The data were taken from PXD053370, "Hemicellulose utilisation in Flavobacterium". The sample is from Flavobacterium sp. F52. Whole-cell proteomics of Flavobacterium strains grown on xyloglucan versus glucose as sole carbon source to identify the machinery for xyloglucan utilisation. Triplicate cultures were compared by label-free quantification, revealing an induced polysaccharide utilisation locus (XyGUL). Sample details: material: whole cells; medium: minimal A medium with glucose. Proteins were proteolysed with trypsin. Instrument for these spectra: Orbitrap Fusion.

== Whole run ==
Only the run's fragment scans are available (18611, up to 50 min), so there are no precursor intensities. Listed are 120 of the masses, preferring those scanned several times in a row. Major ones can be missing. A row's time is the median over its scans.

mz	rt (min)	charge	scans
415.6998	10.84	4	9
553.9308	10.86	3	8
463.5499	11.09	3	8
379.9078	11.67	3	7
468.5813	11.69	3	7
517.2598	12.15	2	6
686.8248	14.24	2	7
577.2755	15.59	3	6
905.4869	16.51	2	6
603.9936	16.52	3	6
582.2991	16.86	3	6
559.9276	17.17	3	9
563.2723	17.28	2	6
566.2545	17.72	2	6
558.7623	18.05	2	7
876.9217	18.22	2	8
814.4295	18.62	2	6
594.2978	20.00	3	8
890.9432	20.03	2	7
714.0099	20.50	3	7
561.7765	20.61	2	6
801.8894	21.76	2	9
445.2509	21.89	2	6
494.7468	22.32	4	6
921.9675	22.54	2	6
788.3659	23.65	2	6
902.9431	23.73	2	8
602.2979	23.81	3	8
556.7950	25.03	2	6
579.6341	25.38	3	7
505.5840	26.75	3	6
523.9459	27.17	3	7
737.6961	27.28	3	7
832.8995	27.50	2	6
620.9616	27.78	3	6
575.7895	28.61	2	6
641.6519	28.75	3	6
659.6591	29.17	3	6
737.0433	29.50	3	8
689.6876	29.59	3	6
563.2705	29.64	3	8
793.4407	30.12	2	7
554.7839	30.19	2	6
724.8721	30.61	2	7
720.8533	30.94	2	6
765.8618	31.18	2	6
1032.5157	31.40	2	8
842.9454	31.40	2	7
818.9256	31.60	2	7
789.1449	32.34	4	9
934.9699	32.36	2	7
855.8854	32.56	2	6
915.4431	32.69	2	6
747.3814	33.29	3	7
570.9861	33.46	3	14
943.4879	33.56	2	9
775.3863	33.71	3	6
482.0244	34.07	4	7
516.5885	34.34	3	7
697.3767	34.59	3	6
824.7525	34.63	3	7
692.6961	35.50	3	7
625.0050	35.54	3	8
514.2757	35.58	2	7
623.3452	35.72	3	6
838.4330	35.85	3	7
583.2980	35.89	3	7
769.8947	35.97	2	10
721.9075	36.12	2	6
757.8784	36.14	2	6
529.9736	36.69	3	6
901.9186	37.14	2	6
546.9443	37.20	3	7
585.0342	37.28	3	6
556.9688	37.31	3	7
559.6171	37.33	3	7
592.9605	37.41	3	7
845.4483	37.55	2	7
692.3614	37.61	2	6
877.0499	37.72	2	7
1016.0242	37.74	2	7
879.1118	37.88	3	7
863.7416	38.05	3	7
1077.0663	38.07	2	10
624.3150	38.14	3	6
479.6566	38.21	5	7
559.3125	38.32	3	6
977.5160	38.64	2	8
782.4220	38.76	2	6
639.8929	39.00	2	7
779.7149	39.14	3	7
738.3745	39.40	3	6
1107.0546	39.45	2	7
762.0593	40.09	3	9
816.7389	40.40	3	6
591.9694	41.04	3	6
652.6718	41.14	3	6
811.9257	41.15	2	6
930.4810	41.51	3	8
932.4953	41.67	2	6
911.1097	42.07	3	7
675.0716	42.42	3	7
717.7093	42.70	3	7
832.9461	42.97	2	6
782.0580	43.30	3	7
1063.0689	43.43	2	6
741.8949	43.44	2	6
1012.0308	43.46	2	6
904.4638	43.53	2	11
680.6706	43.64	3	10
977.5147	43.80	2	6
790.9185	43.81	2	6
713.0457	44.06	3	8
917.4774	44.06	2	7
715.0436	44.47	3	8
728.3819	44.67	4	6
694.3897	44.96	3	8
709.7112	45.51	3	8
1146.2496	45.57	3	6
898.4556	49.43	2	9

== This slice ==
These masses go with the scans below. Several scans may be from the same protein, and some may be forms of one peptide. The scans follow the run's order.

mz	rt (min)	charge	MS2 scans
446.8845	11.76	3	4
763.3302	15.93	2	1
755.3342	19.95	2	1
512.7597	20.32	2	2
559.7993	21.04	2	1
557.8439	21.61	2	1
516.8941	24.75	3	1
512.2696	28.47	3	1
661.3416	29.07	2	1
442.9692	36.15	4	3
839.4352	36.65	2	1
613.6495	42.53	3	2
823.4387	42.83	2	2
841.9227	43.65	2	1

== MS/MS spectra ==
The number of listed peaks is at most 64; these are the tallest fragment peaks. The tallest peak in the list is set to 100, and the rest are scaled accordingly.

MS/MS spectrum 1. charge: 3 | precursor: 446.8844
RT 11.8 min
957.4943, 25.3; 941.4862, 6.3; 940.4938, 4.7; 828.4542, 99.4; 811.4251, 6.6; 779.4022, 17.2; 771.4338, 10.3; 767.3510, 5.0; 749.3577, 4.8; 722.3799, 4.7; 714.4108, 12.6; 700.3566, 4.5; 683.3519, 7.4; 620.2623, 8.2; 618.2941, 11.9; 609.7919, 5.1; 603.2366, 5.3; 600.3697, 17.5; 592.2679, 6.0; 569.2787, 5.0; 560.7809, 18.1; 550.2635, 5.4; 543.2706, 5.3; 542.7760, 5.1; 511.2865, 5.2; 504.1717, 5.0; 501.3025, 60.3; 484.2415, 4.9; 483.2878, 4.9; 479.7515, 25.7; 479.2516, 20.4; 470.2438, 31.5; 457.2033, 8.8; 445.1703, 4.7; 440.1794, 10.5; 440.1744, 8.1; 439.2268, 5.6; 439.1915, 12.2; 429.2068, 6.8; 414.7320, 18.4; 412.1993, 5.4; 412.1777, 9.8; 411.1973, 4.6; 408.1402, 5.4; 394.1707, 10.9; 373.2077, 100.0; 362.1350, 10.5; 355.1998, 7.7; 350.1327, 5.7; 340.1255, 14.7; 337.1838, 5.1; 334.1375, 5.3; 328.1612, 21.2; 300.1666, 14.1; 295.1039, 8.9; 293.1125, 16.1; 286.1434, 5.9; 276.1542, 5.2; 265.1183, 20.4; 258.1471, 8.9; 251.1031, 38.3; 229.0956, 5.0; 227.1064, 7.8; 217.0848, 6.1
Peaks accounted for: nothing assigned
Leading candidate: not identified
Some peaks fit a peptide that may have been co-isolated: TDYEGGNVKPEK [z=3] - y2 = 276.1542, y3 = 373.2077, y4 = 501.3025, y5 = 600.3697, y6 = 714.4108, y7 = 771.4338, y8 = 828.4542, y9 = 957.4943

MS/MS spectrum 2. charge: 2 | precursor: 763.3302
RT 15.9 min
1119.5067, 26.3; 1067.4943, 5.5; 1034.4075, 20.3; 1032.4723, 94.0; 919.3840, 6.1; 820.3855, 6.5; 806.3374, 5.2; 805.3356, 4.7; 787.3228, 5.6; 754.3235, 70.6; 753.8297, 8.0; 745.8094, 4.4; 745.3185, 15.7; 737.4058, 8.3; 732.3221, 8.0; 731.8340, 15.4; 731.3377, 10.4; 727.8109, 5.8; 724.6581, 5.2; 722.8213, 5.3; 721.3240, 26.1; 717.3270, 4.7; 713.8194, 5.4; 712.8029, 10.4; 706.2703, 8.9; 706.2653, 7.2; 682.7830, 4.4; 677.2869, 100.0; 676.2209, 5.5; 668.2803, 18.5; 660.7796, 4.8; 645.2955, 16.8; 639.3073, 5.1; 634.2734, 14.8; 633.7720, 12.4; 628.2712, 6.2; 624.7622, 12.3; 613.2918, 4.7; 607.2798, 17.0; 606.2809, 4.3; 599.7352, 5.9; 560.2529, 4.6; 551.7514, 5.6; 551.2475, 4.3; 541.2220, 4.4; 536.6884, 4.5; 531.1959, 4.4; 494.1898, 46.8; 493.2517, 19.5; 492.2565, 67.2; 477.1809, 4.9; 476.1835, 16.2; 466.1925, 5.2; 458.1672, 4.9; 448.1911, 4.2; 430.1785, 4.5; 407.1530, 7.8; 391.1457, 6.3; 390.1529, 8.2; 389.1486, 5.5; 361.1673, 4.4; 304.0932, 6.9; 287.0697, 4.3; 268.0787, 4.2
Peaks accounted for: b4-H2O = 389.1486, b4 = 407.1530, a5 = 466.1925, b5-H2O = 476.1835, y4 = 492.2565, b5 = 494.1898, internal PDVND = 541.2220, y10-H2O^2 = 551.2475, y10-H2O^2 13C = 551.7514, y10^2 = 560.2529, y5 = 607.2798, y11-H2O^2 = 624.7622, y11^2 = 633.7720, y11^2 13C = 634.2734, y12-H2O^2 = 668.2803, y12^2 = 677.2869, b7 = 706.2703, y13^2 = 712.8029, y6 = 721.3240, precursor-H2O^2 = 754.3235, b8-H2O = 787.3228, b8 = 805.3356, y7 = 820.3855, b9 = 919.3840, y9 = 1032.4723, b10 = 1034.4075, y10 = 1119.5067
Leading candidate: TASM[Oxidation]SPDVNDPGYR
Confidence: firm
Protein: 5-methyltetrahydrofolate--homocysteine methyltransferase (SAMN02927916_0422, A0ABY0L834, Flavobacterium anhuiense)

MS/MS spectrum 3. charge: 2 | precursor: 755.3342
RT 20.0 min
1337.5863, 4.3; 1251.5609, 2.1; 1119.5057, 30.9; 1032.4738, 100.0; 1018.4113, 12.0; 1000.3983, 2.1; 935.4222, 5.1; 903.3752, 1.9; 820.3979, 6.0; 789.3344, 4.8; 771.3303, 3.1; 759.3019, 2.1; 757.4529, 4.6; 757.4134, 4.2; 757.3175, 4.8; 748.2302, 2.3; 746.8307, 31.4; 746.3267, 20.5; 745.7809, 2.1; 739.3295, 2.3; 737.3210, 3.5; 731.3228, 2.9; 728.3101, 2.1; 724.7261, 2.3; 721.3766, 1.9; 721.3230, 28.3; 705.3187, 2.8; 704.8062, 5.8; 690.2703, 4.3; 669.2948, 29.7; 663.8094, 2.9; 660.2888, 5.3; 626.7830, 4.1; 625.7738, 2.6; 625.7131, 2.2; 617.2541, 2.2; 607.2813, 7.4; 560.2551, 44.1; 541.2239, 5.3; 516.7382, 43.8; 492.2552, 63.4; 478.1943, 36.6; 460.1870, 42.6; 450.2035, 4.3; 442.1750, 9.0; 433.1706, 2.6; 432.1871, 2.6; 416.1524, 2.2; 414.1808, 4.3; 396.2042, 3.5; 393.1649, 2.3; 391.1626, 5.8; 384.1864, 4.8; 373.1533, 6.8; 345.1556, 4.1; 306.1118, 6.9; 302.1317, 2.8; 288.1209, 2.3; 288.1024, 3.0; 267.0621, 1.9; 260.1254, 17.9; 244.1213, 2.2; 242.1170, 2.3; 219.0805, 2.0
Compared with scan 2, this peptide measures about 15.99 Da lighter. Shared peaks include scan 2's y4, y5, y6, y7, y9, y10 and y10^2. Shifted by that mass: that scan's b4 to 391.1626, b5 to 478.1943, b7 to 690.2703, b8 to 789.3344, b9 to 903.3752.
Peaks accounted for: internal SM = 219.0805, b3-H2O = 242.1170, b3 = 260.1254, internal SMS-H2O = 288.1024, internal SMS = 306.1118, b4-H2O = 373.1533, b4 = 391.1626, internal DPGY = 433.1706, a5 = 450.2035, b5-H2O = 460.1870, b5 = 478.1943, y4 = 492.2552, y9^2 = 516.7382, internal PDVND = 541.2239, y10^2 = 560.2551, y5 = 607.2813, y11-NH3^2 = 617.2541, y11^2 = 625.7738, y12-H2O^2 = 660.2888, y12^2 = 669.2948, b7 = 690.2703, y13^2 = 704.8062, y6 = 721.3230, precursor-H2O^2 = 746.3267, precursor-NH3^2 = 746.8307, b8-H2O = 771.3303, b8 = 789.3344, y7 = 820.3979, b9 = 903.3752, y8 = 935.4222, b10-H2O = 1000.3983, b10 = 1018.4113, y9 = 1032.4738, y10 = 1119.5057, y12 = 1337.5863
Leading candidate: TASMSPDVNDPGYR
Confidence: firm
Protein: 5-methyltetrahydrofolate--homocysteine methyltransferase (SAMN02927916_0422, A0ABY0L834, Flavobacterium anhuiense)

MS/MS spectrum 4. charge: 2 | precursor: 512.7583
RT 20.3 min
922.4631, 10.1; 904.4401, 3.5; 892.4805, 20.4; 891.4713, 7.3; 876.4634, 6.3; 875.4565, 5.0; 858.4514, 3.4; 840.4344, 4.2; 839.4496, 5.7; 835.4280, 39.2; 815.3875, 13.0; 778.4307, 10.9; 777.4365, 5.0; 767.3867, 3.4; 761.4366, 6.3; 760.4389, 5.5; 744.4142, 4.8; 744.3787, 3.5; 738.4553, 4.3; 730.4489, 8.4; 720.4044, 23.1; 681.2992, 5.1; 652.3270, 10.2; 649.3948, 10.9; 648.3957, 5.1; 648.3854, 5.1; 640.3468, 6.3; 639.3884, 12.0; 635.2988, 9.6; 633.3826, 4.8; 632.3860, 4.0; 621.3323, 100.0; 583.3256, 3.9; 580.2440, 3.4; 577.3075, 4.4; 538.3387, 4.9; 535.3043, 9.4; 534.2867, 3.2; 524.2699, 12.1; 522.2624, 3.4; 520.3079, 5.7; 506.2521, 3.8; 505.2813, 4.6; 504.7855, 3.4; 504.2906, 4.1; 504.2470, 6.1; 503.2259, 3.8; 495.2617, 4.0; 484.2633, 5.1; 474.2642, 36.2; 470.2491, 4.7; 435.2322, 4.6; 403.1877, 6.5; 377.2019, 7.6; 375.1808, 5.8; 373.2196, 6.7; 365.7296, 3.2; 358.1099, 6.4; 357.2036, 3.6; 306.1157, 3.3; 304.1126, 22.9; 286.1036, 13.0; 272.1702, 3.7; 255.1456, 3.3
Peaks accounted for: y2-NH3 = 255.1456, y2 = 272.1702, b3-H2O = 286.1036, b3 = 304.1126, y3 = 373.2196, b4 = 403.1877, y4 = 474.2642, y5 = 621.3323, y6 = 720.4044, y7 = 835.4280, y8-H2O = 904.4401, y8 = 922.4631
Leading candidate: TSDVFTTPR with an M+1 precursor
Confidence: good

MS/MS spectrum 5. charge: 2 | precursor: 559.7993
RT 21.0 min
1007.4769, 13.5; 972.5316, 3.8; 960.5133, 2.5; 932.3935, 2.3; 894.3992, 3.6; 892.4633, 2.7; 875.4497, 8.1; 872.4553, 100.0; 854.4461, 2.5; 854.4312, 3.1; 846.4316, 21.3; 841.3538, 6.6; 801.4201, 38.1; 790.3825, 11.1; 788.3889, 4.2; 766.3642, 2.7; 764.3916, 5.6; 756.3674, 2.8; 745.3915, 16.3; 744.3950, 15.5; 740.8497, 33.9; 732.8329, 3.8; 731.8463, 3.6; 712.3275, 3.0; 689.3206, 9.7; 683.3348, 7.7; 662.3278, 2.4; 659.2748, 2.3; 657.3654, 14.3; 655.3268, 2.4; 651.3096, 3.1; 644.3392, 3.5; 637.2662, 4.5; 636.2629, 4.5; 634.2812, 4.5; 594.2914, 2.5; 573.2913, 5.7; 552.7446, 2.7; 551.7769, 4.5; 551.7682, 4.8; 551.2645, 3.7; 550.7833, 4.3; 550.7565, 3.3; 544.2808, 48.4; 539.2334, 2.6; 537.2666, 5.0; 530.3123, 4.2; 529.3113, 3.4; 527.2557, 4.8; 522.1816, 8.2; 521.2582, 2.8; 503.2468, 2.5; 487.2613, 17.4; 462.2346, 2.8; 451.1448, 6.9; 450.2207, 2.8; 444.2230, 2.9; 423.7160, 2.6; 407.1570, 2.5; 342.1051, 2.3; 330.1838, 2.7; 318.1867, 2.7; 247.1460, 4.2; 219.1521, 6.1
Peaks accounted for: a2 = 219.1521, b2 = 247.1460, b5-H2O = 444.2230, b5 = 462.2346, y4 = 487.2613, y5-NH3 = 527.2557, y5 = 544.2808, y6 = 657.3654, y7 = 744.3950, y8 = 801.4201, y9-H2O = 854.4461, y9 = 872.4553
Leading candidate: FVAGSIGPTNR
Confidence: firm
Protein: 5-methyltetrahydrofolate--homocysteine methyltransferase (SAMN02927916_0422, A0ABY0L834, Flavobacterium anhuiense)

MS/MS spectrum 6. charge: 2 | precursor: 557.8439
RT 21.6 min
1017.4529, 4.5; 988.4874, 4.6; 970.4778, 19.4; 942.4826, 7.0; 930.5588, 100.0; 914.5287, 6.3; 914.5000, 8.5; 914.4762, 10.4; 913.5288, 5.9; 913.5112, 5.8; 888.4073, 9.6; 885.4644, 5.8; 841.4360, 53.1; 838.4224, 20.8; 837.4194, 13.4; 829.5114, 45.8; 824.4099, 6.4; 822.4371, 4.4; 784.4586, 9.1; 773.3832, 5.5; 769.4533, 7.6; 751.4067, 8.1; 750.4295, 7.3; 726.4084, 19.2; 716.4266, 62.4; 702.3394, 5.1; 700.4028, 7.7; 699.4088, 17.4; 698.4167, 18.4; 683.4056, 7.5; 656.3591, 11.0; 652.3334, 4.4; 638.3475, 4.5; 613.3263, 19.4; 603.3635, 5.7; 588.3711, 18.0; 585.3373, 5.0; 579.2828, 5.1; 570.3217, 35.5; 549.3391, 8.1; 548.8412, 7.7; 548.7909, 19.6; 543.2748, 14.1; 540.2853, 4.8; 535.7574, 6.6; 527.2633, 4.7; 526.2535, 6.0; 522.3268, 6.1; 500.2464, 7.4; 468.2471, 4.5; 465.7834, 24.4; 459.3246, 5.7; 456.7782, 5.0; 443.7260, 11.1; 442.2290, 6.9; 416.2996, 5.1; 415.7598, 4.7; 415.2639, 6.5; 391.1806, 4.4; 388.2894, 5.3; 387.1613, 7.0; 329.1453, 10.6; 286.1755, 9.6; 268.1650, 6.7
Peaks accounted for: b3-H2O = 268.1650, b3 = 286.1755, internal QEA = 329.1453, y3 = 388.2894, y7^2 = 415.2639, internal IQEA = 442.2290, y8-H2O^2 = 456.7782, y4 = 459.3246, y8^2 = 465.7834, y9^2 = 522.3268, precursor-H2O^2 = 548.8412, precursor-H2O^2 13C = 549.3391, y5 = 588.3711, b6-H2O = 638.3475, b6 = 656.3591, y6-H2O = 698.4167, y6-NH3 = 699.4088, y6 = 716.4266, y7 = 829.5114, y8-NH3 = 913.5288, y8-NH3 13C = 914.5287, y8 = 930.5588
Leading candidate: AITIQEAIKK
Confidence: firm
Protein: 5-methyltetrahydrofolate--homocysteine methyltransferase (SAMN02927916_0422, A0ABY0L834, Flavobacterium anhuiense)
Likely also present: RDDLLLDEK [z=2] - b3 = 387.1613, y3 = 391.1806, b4 = 500.2464, b5 = 613.3263, b6 = 726.4084, b7 = 841.4360, b8 = 970.4778

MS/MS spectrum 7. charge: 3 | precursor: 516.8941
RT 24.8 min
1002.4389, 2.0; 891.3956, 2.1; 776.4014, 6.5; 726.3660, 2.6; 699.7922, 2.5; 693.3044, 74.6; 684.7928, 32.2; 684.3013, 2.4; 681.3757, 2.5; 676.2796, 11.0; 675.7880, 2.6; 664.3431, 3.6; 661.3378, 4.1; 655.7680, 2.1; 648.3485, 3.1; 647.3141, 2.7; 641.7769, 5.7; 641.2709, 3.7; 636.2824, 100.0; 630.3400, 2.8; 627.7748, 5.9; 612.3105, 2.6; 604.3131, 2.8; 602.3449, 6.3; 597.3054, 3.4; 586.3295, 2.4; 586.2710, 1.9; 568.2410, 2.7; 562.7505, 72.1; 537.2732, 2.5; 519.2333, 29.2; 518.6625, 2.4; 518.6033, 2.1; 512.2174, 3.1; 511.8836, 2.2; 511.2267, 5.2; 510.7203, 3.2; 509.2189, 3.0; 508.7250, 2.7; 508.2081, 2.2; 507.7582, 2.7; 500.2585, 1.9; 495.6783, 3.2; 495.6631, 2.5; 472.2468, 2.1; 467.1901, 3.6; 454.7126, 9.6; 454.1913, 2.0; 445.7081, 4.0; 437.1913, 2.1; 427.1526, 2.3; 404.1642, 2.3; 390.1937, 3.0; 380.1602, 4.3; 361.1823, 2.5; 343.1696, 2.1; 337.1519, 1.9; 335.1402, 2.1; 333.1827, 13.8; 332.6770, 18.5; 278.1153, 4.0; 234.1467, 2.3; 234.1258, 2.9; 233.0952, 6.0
Peaks accounted for: b2 = 278.1153, y5^2 = 332.6770, y3-H2O = 343.1696, y3 = 361.1823, y6^2 = 390.1937, y7-H2O^2 = 445.7081, y7^2 = 454.7126, y4-NH3 = 500.2585, y8-NH3^2 = 510.7203, precursor-NH3^3 = 511.2267, b4 = 512.2174, y8^2 = 519.2333, y9^2 = 562.7505, y10-NH3^2 = 627.7748, y10^2 = 636.2824, y5-NH3 = 647.3141, y5 = 664.3431, y11-H2O^2 = 684.3013, y11-NH3^2 = 684.7928, y11^2 = 693.3044, y7-NH3 = 891.3956
Leading candidate: YNFSEEDFRGER
Confidence: firm
Protein: 5-methyltetrahydrofolate--homocysteine methyltransferase (SAMN02927916_0422, A0ABY0L834, Flavobacterium anhuiense)

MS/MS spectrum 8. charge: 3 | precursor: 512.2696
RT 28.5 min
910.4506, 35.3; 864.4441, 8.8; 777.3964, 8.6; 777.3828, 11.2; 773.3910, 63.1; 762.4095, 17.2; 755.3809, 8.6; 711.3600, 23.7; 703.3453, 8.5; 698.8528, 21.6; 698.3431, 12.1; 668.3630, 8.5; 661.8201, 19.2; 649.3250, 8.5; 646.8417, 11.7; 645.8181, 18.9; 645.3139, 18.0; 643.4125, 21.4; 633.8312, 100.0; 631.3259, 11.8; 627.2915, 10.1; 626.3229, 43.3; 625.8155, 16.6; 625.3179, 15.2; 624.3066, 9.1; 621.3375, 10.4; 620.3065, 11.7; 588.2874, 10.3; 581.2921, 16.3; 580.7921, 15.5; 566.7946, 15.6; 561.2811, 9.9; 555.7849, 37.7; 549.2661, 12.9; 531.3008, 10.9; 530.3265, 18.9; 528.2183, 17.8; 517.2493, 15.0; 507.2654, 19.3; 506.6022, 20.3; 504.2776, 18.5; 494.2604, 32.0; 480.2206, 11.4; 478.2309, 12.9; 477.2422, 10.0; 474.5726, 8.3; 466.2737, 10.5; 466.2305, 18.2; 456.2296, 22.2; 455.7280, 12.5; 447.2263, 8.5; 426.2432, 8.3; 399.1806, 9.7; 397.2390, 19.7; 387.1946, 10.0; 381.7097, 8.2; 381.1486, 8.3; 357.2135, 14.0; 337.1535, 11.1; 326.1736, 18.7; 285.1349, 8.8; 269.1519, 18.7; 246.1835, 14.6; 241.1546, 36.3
Peaks accounted for: y2 = 246.1835, y3-H2O = 357.2135, y6^2 = 387.1946, internal FNH = 399.1806, y12^3 = 474.5726, internal NHEV = 480.2206, precursor-NH3^3 = 506.6022, internal FNHE = 528.2183, y9-H2O^2 = 566.7946, b10^2 = 580.7921, b10^2 13C = 581.2921, y5 = 626.3229, b11^2 = 645.3139, b11^2 13C = 645.8181, y12^2 = 711.3600, y6-H2O = 755.3809, b7 = 762.4095, y6 = 773.3910
Leading candidate: LDGVTLYFNHEVK
Confidence: good

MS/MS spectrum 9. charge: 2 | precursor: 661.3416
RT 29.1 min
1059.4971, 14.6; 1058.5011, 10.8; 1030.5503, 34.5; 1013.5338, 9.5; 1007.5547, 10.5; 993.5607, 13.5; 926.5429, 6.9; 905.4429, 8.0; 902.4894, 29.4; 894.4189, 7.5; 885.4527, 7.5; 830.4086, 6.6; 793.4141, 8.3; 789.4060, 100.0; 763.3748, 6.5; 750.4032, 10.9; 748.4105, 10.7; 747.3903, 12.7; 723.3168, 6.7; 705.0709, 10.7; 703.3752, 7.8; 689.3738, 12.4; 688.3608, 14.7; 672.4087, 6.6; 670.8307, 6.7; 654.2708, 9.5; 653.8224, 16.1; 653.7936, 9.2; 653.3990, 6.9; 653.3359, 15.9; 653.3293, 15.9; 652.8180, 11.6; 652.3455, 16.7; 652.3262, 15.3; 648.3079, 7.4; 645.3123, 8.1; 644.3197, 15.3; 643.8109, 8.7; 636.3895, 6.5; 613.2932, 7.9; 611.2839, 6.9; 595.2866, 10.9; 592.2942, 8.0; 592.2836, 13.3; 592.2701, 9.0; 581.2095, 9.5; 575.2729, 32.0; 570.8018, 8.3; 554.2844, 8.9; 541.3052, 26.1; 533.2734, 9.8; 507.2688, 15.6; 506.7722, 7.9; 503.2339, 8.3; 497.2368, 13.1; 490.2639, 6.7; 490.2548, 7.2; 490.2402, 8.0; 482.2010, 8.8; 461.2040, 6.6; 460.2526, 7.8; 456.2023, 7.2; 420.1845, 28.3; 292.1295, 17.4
Peaks accounted for: b2 = 292.1295, b3 = 420.1845, y4 = 460.2526, y9-H2O^2 = 506.7722, y9-NH3^2 = 507.2688, b4 = 533.2734, y10-H2O^2 = 570.8018, y5 = 575.2729, precursor-H2O^2 = 652.3262, precursor-NH3^2 = 652.8180, y6 = 688.3608, b6 = 747.3903, y7 = 789.4060, y8-NH3 = 885.4527, y8 = 902.4894, y9-NH3 = 1013.5338, y9 = 1030.5503
Leading candidate: YQQITLDVADR
Confidence: firm
Protein: Quercetin 2,3-dioxygenase (yhhW_1, A0AAC9GIC2, Flavobacterium anhuiense)

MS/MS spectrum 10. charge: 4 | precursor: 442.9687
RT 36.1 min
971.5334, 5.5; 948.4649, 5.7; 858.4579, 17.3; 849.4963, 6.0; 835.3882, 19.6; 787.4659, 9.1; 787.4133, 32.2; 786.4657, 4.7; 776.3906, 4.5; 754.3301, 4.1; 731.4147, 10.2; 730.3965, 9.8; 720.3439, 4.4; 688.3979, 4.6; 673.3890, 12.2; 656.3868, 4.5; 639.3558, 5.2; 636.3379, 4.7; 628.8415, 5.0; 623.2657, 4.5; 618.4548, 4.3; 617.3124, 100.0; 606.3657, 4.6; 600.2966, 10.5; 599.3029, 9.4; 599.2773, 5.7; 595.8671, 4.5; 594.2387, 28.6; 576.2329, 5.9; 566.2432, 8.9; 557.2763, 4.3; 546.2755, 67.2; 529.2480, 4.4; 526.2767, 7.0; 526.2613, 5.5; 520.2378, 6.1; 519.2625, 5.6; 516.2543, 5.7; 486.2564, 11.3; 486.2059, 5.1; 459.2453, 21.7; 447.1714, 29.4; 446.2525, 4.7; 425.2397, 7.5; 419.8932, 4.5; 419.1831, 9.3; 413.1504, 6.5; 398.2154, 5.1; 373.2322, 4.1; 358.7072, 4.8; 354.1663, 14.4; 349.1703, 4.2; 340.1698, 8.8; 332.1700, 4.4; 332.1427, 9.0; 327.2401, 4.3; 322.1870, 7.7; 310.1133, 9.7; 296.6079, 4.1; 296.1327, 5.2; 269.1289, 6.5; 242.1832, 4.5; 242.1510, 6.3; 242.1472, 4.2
Peaks accounted for: internal IAG = 242.1472, internal ASH = 296.1327, internal DGH = 310.1133, y2 = 322.1870, internal GHH = 332.1427, internal HFI = 398.2154, internal DGHH = 447.1714, y3 = 459.2453, b10^2 = 520.2378, y4-NH3 = 529.2480, y4 = 546.2755, y5-H2O = 599.3029, y5-NH3 = 600.2966, y5 = 617.3124, y6 = 730.3965, y7 = 787.4133, y8 = 858.4579, y9 = 971.5334
Leading candidate: GFDGHHFIAGLASHFR
Confidence: firm
Protein: DNA polymerase III subunit gamma/tau (dnaX, A0A444VX16, Flavobacterium anhuiense)

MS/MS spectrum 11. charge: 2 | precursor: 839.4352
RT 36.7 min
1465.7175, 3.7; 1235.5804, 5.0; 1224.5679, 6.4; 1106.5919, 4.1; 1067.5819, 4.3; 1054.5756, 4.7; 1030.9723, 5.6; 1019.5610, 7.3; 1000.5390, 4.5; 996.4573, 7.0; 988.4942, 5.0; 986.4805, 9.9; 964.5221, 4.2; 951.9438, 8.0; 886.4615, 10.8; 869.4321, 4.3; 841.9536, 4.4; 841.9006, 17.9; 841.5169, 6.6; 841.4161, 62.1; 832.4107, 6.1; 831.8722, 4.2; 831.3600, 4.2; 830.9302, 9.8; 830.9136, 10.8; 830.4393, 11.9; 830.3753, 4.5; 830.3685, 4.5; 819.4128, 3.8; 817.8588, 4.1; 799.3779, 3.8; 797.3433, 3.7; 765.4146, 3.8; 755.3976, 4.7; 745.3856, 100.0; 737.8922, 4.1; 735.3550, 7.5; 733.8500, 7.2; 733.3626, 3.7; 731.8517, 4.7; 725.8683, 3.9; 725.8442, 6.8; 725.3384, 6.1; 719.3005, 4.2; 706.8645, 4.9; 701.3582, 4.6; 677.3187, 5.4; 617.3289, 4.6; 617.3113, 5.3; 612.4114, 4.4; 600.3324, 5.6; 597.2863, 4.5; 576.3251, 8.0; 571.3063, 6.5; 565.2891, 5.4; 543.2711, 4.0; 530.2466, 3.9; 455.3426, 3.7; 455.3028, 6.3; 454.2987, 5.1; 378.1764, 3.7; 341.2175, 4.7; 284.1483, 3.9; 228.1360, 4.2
Peaks accounted for: b2 = 228.1360, b3 = 341.2175, b4 = 454.2987, y13^2 = 725.8683, precursor-H2O^2 = 830.4393, precursor-NH3^2 = 830.9302, y9 = 996.4573, y11 = 1224.5679
Leading candidate: NILILDGAM[Oxidation]GTM[Oxidation]LQR
Confidence: good
Protein: 5-methyltetrahydrofolate--homocysteine methyltransferase (SAMN02927916_0422, A0ABY0L834, Flavobacterium anhuiense)

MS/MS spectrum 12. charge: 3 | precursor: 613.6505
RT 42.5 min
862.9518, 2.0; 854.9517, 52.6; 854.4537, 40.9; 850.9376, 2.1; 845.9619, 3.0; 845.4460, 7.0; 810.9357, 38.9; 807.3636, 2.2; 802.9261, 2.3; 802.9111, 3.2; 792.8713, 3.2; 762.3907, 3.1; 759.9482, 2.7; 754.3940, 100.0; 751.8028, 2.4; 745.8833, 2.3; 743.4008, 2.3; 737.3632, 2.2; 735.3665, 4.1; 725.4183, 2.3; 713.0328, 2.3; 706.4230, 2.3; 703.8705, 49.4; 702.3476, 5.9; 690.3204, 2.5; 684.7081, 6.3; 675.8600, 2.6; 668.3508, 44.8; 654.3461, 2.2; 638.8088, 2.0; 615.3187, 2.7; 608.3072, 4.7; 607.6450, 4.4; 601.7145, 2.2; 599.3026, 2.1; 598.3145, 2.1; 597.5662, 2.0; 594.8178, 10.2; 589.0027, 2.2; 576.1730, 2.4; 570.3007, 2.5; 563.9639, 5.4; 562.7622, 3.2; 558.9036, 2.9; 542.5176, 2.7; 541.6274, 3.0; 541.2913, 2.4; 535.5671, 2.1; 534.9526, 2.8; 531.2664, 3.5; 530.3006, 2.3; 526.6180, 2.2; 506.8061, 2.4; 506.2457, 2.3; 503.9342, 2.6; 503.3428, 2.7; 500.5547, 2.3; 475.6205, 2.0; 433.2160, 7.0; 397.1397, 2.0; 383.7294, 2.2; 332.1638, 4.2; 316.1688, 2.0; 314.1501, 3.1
Peaks accounted for: b3-H2O = 314.1501, b3 = 332.1638, b4 = 433.2160, y9^2 = 530.3006, y10^2 = 594.8178, precursor-H2O^3 = 607.6450, y5-NH3 = 615.3187, y11^2 = 668.3508, y6-NH3 = 702.3476, y12^2 = 703.8705, y13-NH3^2 = 745.8833, y13^2 = 754.3940, y14^2 = 810.9357, y15-H2O^2 = 845.4460, y15^2 = 854.4537, y15^2 13C = 854.9517
Leading candidate: MSITAFENLISTAERR
Confidence: good
Protein: Magnesium chelatase subunit I (SAMN02927916_0047, A0ABY0M4V5, Flavobacterium anhuiense)

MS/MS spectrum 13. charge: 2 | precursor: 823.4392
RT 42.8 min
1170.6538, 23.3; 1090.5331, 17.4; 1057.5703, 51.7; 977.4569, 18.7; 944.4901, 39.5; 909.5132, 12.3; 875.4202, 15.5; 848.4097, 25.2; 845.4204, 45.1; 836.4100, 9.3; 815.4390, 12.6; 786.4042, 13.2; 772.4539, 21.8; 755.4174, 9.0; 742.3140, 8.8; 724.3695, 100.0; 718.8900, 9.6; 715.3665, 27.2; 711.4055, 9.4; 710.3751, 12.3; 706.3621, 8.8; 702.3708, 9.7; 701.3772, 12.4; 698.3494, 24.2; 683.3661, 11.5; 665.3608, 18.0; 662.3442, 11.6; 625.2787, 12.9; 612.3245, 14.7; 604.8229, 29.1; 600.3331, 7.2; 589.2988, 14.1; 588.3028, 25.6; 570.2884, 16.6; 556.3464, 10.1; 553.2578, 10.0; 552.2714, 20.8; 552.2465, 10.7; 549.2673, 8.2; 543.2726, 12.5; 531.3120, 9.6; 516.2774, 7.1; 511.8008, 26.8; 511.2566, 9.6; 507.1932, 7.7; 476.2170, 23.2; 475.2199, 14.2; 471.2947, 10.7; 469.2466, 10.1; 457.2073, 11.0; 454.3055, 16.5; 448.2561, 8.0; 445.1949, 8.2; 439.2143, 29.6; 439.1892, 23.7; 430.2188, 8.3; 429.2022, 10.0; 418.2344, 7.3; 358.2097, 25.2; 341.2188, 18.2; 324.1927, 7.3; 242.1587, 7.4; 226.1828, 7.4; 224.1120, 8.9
Peaks accounted for: b3-NH3 = 324.1927, b3 = 341.2188, b4 = 454.3055, y13-NH3^2 = 701.3772, y7 = 836.4100
Leading candidate: NILILDGAMGTMLQR
Confidence: tentative
Protein: 5-methyltetrahydrofolate--homocysteine methyltransferase (SAMN02927916_0422, A0ABY0L834, Flavobacterium anhuiense), if the peptide is right

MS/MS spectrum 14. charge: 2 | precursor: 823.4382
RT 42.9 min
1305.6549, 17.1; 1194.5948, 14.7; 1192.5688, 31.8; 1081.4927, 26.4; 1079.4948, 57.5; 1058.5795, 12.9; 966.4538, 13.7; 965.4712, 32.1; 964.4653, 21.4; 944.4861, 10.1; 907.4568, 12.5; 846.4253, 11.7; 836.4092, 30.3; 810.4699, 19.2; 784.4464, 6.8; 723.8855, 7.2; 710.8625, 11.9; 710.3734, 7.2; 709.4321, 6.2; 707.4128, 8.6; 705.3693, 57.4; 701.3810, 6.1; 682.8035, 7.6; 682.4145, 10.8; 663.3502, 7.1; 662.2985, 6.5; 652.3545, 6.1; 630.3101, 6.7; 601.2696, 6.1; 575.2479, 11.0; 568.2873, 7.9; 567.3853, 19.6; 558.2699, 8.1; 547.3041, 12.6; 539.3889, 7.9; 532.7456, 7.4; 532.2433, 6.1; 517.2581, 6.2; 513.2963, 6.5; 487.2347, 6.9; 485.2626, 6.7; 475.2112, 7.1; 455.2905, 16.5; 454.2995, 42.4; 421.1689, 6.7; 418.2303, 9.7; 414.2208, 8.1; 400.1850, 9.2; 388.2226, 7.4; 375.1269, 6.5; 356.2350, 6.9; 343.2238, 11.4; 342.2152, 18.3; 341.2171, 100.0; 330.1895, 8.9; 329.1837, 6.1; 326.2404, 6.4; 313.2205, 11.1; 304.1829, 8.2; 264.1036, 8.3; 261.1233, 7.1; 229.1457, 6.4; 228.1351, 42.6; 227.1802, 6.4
Against scan 11, this peptide measures about 31.99 Da lighter. Shared peaks include that scan's b2, b3 and b4. Moved by the same mass: that scan's y9 to 964.4653, y11 to 1192.5688.
Peaks accounted for: b2 = 228.1351, a3 = 313.2205, b3 = 341.2171, b4 = 454.2995, a5 = 539.3889, y4 = 547.3041, b5 = 567.3853, b6 = 682.4145, y6 = 705.3693, b8 = 810.4699, y7 = 836.4092, y8 = 907.4568, y9 = 964.4653, y10 = 1079.4948, y11 = 1192.5688, y12 = 1305.6549
Leading candidate: NILILDGAMGTMLQR
Confidence: firm
Protein: 5-methyltetrahydrofolate--homocysteine methyltransferase (SAMN02927916_0422, A0ABY0L834, Flavobacterium anhuiense)

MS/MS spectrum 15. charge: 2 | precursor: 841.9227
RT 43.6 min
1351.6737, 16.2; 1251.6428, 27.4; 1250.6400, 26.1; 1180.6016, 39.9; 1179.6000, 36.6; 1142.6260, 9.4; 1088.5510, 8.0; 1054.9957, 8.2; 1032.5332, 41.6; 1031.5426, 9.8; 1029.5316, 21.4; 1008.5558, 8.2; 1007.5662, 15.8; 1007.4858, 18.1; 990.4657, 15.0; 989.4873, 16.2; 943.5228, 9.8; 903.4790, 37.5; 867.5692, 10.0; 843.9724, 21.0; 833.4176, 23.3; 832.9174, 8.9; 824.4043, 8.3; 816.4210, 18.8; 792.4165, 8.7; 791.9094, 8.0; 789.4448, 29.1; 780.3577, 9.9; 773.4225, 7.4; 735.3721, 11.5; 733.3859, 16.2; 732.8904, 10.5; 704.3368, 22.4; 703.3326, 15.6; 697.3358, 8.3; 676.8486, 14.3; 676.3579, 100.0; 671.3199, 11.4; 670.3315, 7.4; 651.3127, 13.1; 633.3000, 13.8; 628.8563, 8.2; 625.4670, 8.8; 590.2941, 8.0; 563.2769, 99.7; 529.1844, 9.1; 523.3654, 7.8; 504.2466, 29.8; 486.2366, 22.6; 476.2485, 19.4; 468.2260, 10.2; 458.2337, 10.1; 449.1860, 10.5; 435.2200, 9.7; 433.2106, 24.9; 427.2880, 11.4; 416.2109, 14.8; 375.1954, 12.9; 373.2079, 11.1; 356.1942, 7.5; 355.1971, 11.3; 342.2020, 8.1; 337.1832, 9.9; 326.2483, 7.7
Relative to scan 12, the neutral mass is about 156.10 Da lighter. The peaks in common include that scan's b4. Moved by the same mass, divided by the ion's charge: that scan's y11^2 to 590.2941 (y10^2 here), y14^2 to 732.8904 (y13^2 here).
Peaks accounted for: internal SITA = 373.2079, y3 = 375.1954, b4 = 433.2106, y4-H2O = 458.2337, y4 = 476.2485, b5-H2O = 486.2366, b5 = 504.2466, y5 = 563.2769, y10^2 = 590.2941, b6-H2O = 633.3000, b6 = 651.3127, y6 = 676.3579, y13^2 = 732.8904, y13^2 13C = 733.3859, b7 = 780.3577, y7 = 789.4448, precursor-H2O^2 = 832.9174, precursor-NH3^2 = 833.4176, y8 = 903.4790, b9-H2O = 989.4873, b9-NH3 = 990.4657, b9 = 1007.4858, y9 = 1032.5332, y10 = 1179.6000, y10 13C = 1180.6016, y11 = 1250.6400, y11 13C = 1251.6428, y12 = 1351.6737
Leading candidate: MSITAFENLISTAER
Confidence: firm
Protein: Magnesium chelatase subunit I (SAMN02927916_0047, A0ABY0M4V5, Flavobacterium anhuiense)
Likely also present: IIVTLLNVLEQNNAK [z=2] - b4 = 427.2880, y6 = 703.3326, y7 = 816.4210, y9 = 1029.5316

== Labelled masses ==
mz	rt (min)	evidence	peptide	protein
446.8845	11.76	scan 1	unknown	-
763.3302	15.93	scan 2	TASM[Oxidation]SPDVNDPGYR	5-methyltetrahydrofolate--homocysteine methyltransferase (A0ABY0L834)
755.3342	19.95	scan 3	TASMSPDVNDPGYR	5-methyltetrahydrofolate--homocysteine methyltransferase (A0ABY0L834)
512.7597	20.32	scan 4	TSDVFTTPR with an M+1 precursor	-
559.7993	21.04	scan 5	FVAGSIGPTNR	5-methyltetrahydrofolate--homocysteine methyltransferase (A0ABY0L834)
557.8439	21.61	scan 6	AITIQEAIKK	5-methyltetrahydrofolate--homocysteine methyltransferase (A0ABY0L834)
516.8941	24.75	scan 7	YNFSEEDFRGER	5-methyltetrahydrofolate--homocysteine methyltransferase (A0ABY0L834)
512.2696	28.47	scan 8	LDGVTLYFNHEVK	-
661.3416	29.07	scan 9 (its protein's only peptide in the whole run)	YQQITLDVADR	Quercetin 2,3-dioxygenase (A0AAC9GIC2) (rests on one peptide)
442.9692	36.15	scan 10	GFDGHHFIAGLASHFR	dnaX
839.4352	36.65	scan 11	NILILDGAM[Oxidation]GTM[Oxidation]LQR	5-methyltetrahydrofolate--homocysteine methyltransferase (A0ABY0L834)
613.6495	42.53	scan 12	MSITAFENLISTAERR	Magnesium chelatase subunit I (A0ABY0M4V5)
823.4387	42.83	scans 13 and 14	NILILDGAMGTMLQR	5-methyltetrahydrofolate--homocysteine methyltransferase (A0ABY0L834)
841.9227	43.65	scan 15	MSITAFENLISTAER	Magnesium chelatase subunit I (A0ABY0M4V5)

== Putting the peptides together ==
- Scans 2, 3, 5, 6, 7, 11 and 14: 5 peptides of 5-methyltetrahydrofolate--homocysteine methyltransferase (SAMN02927916_0422, A0ABY0L834, Flavobacterium anhuiense). These scans cover residues 2-38 and 125-149 of its 334 residues. Scan 13 may belong here too.
- Scans 12 and 15: 2 peptides of Magnesium chelatase subunit I (SAMN02927916_0047, A0ABY0M4V5, Flavobacterium anhuiense). These scans cover residues 310-325 of its 487 residues.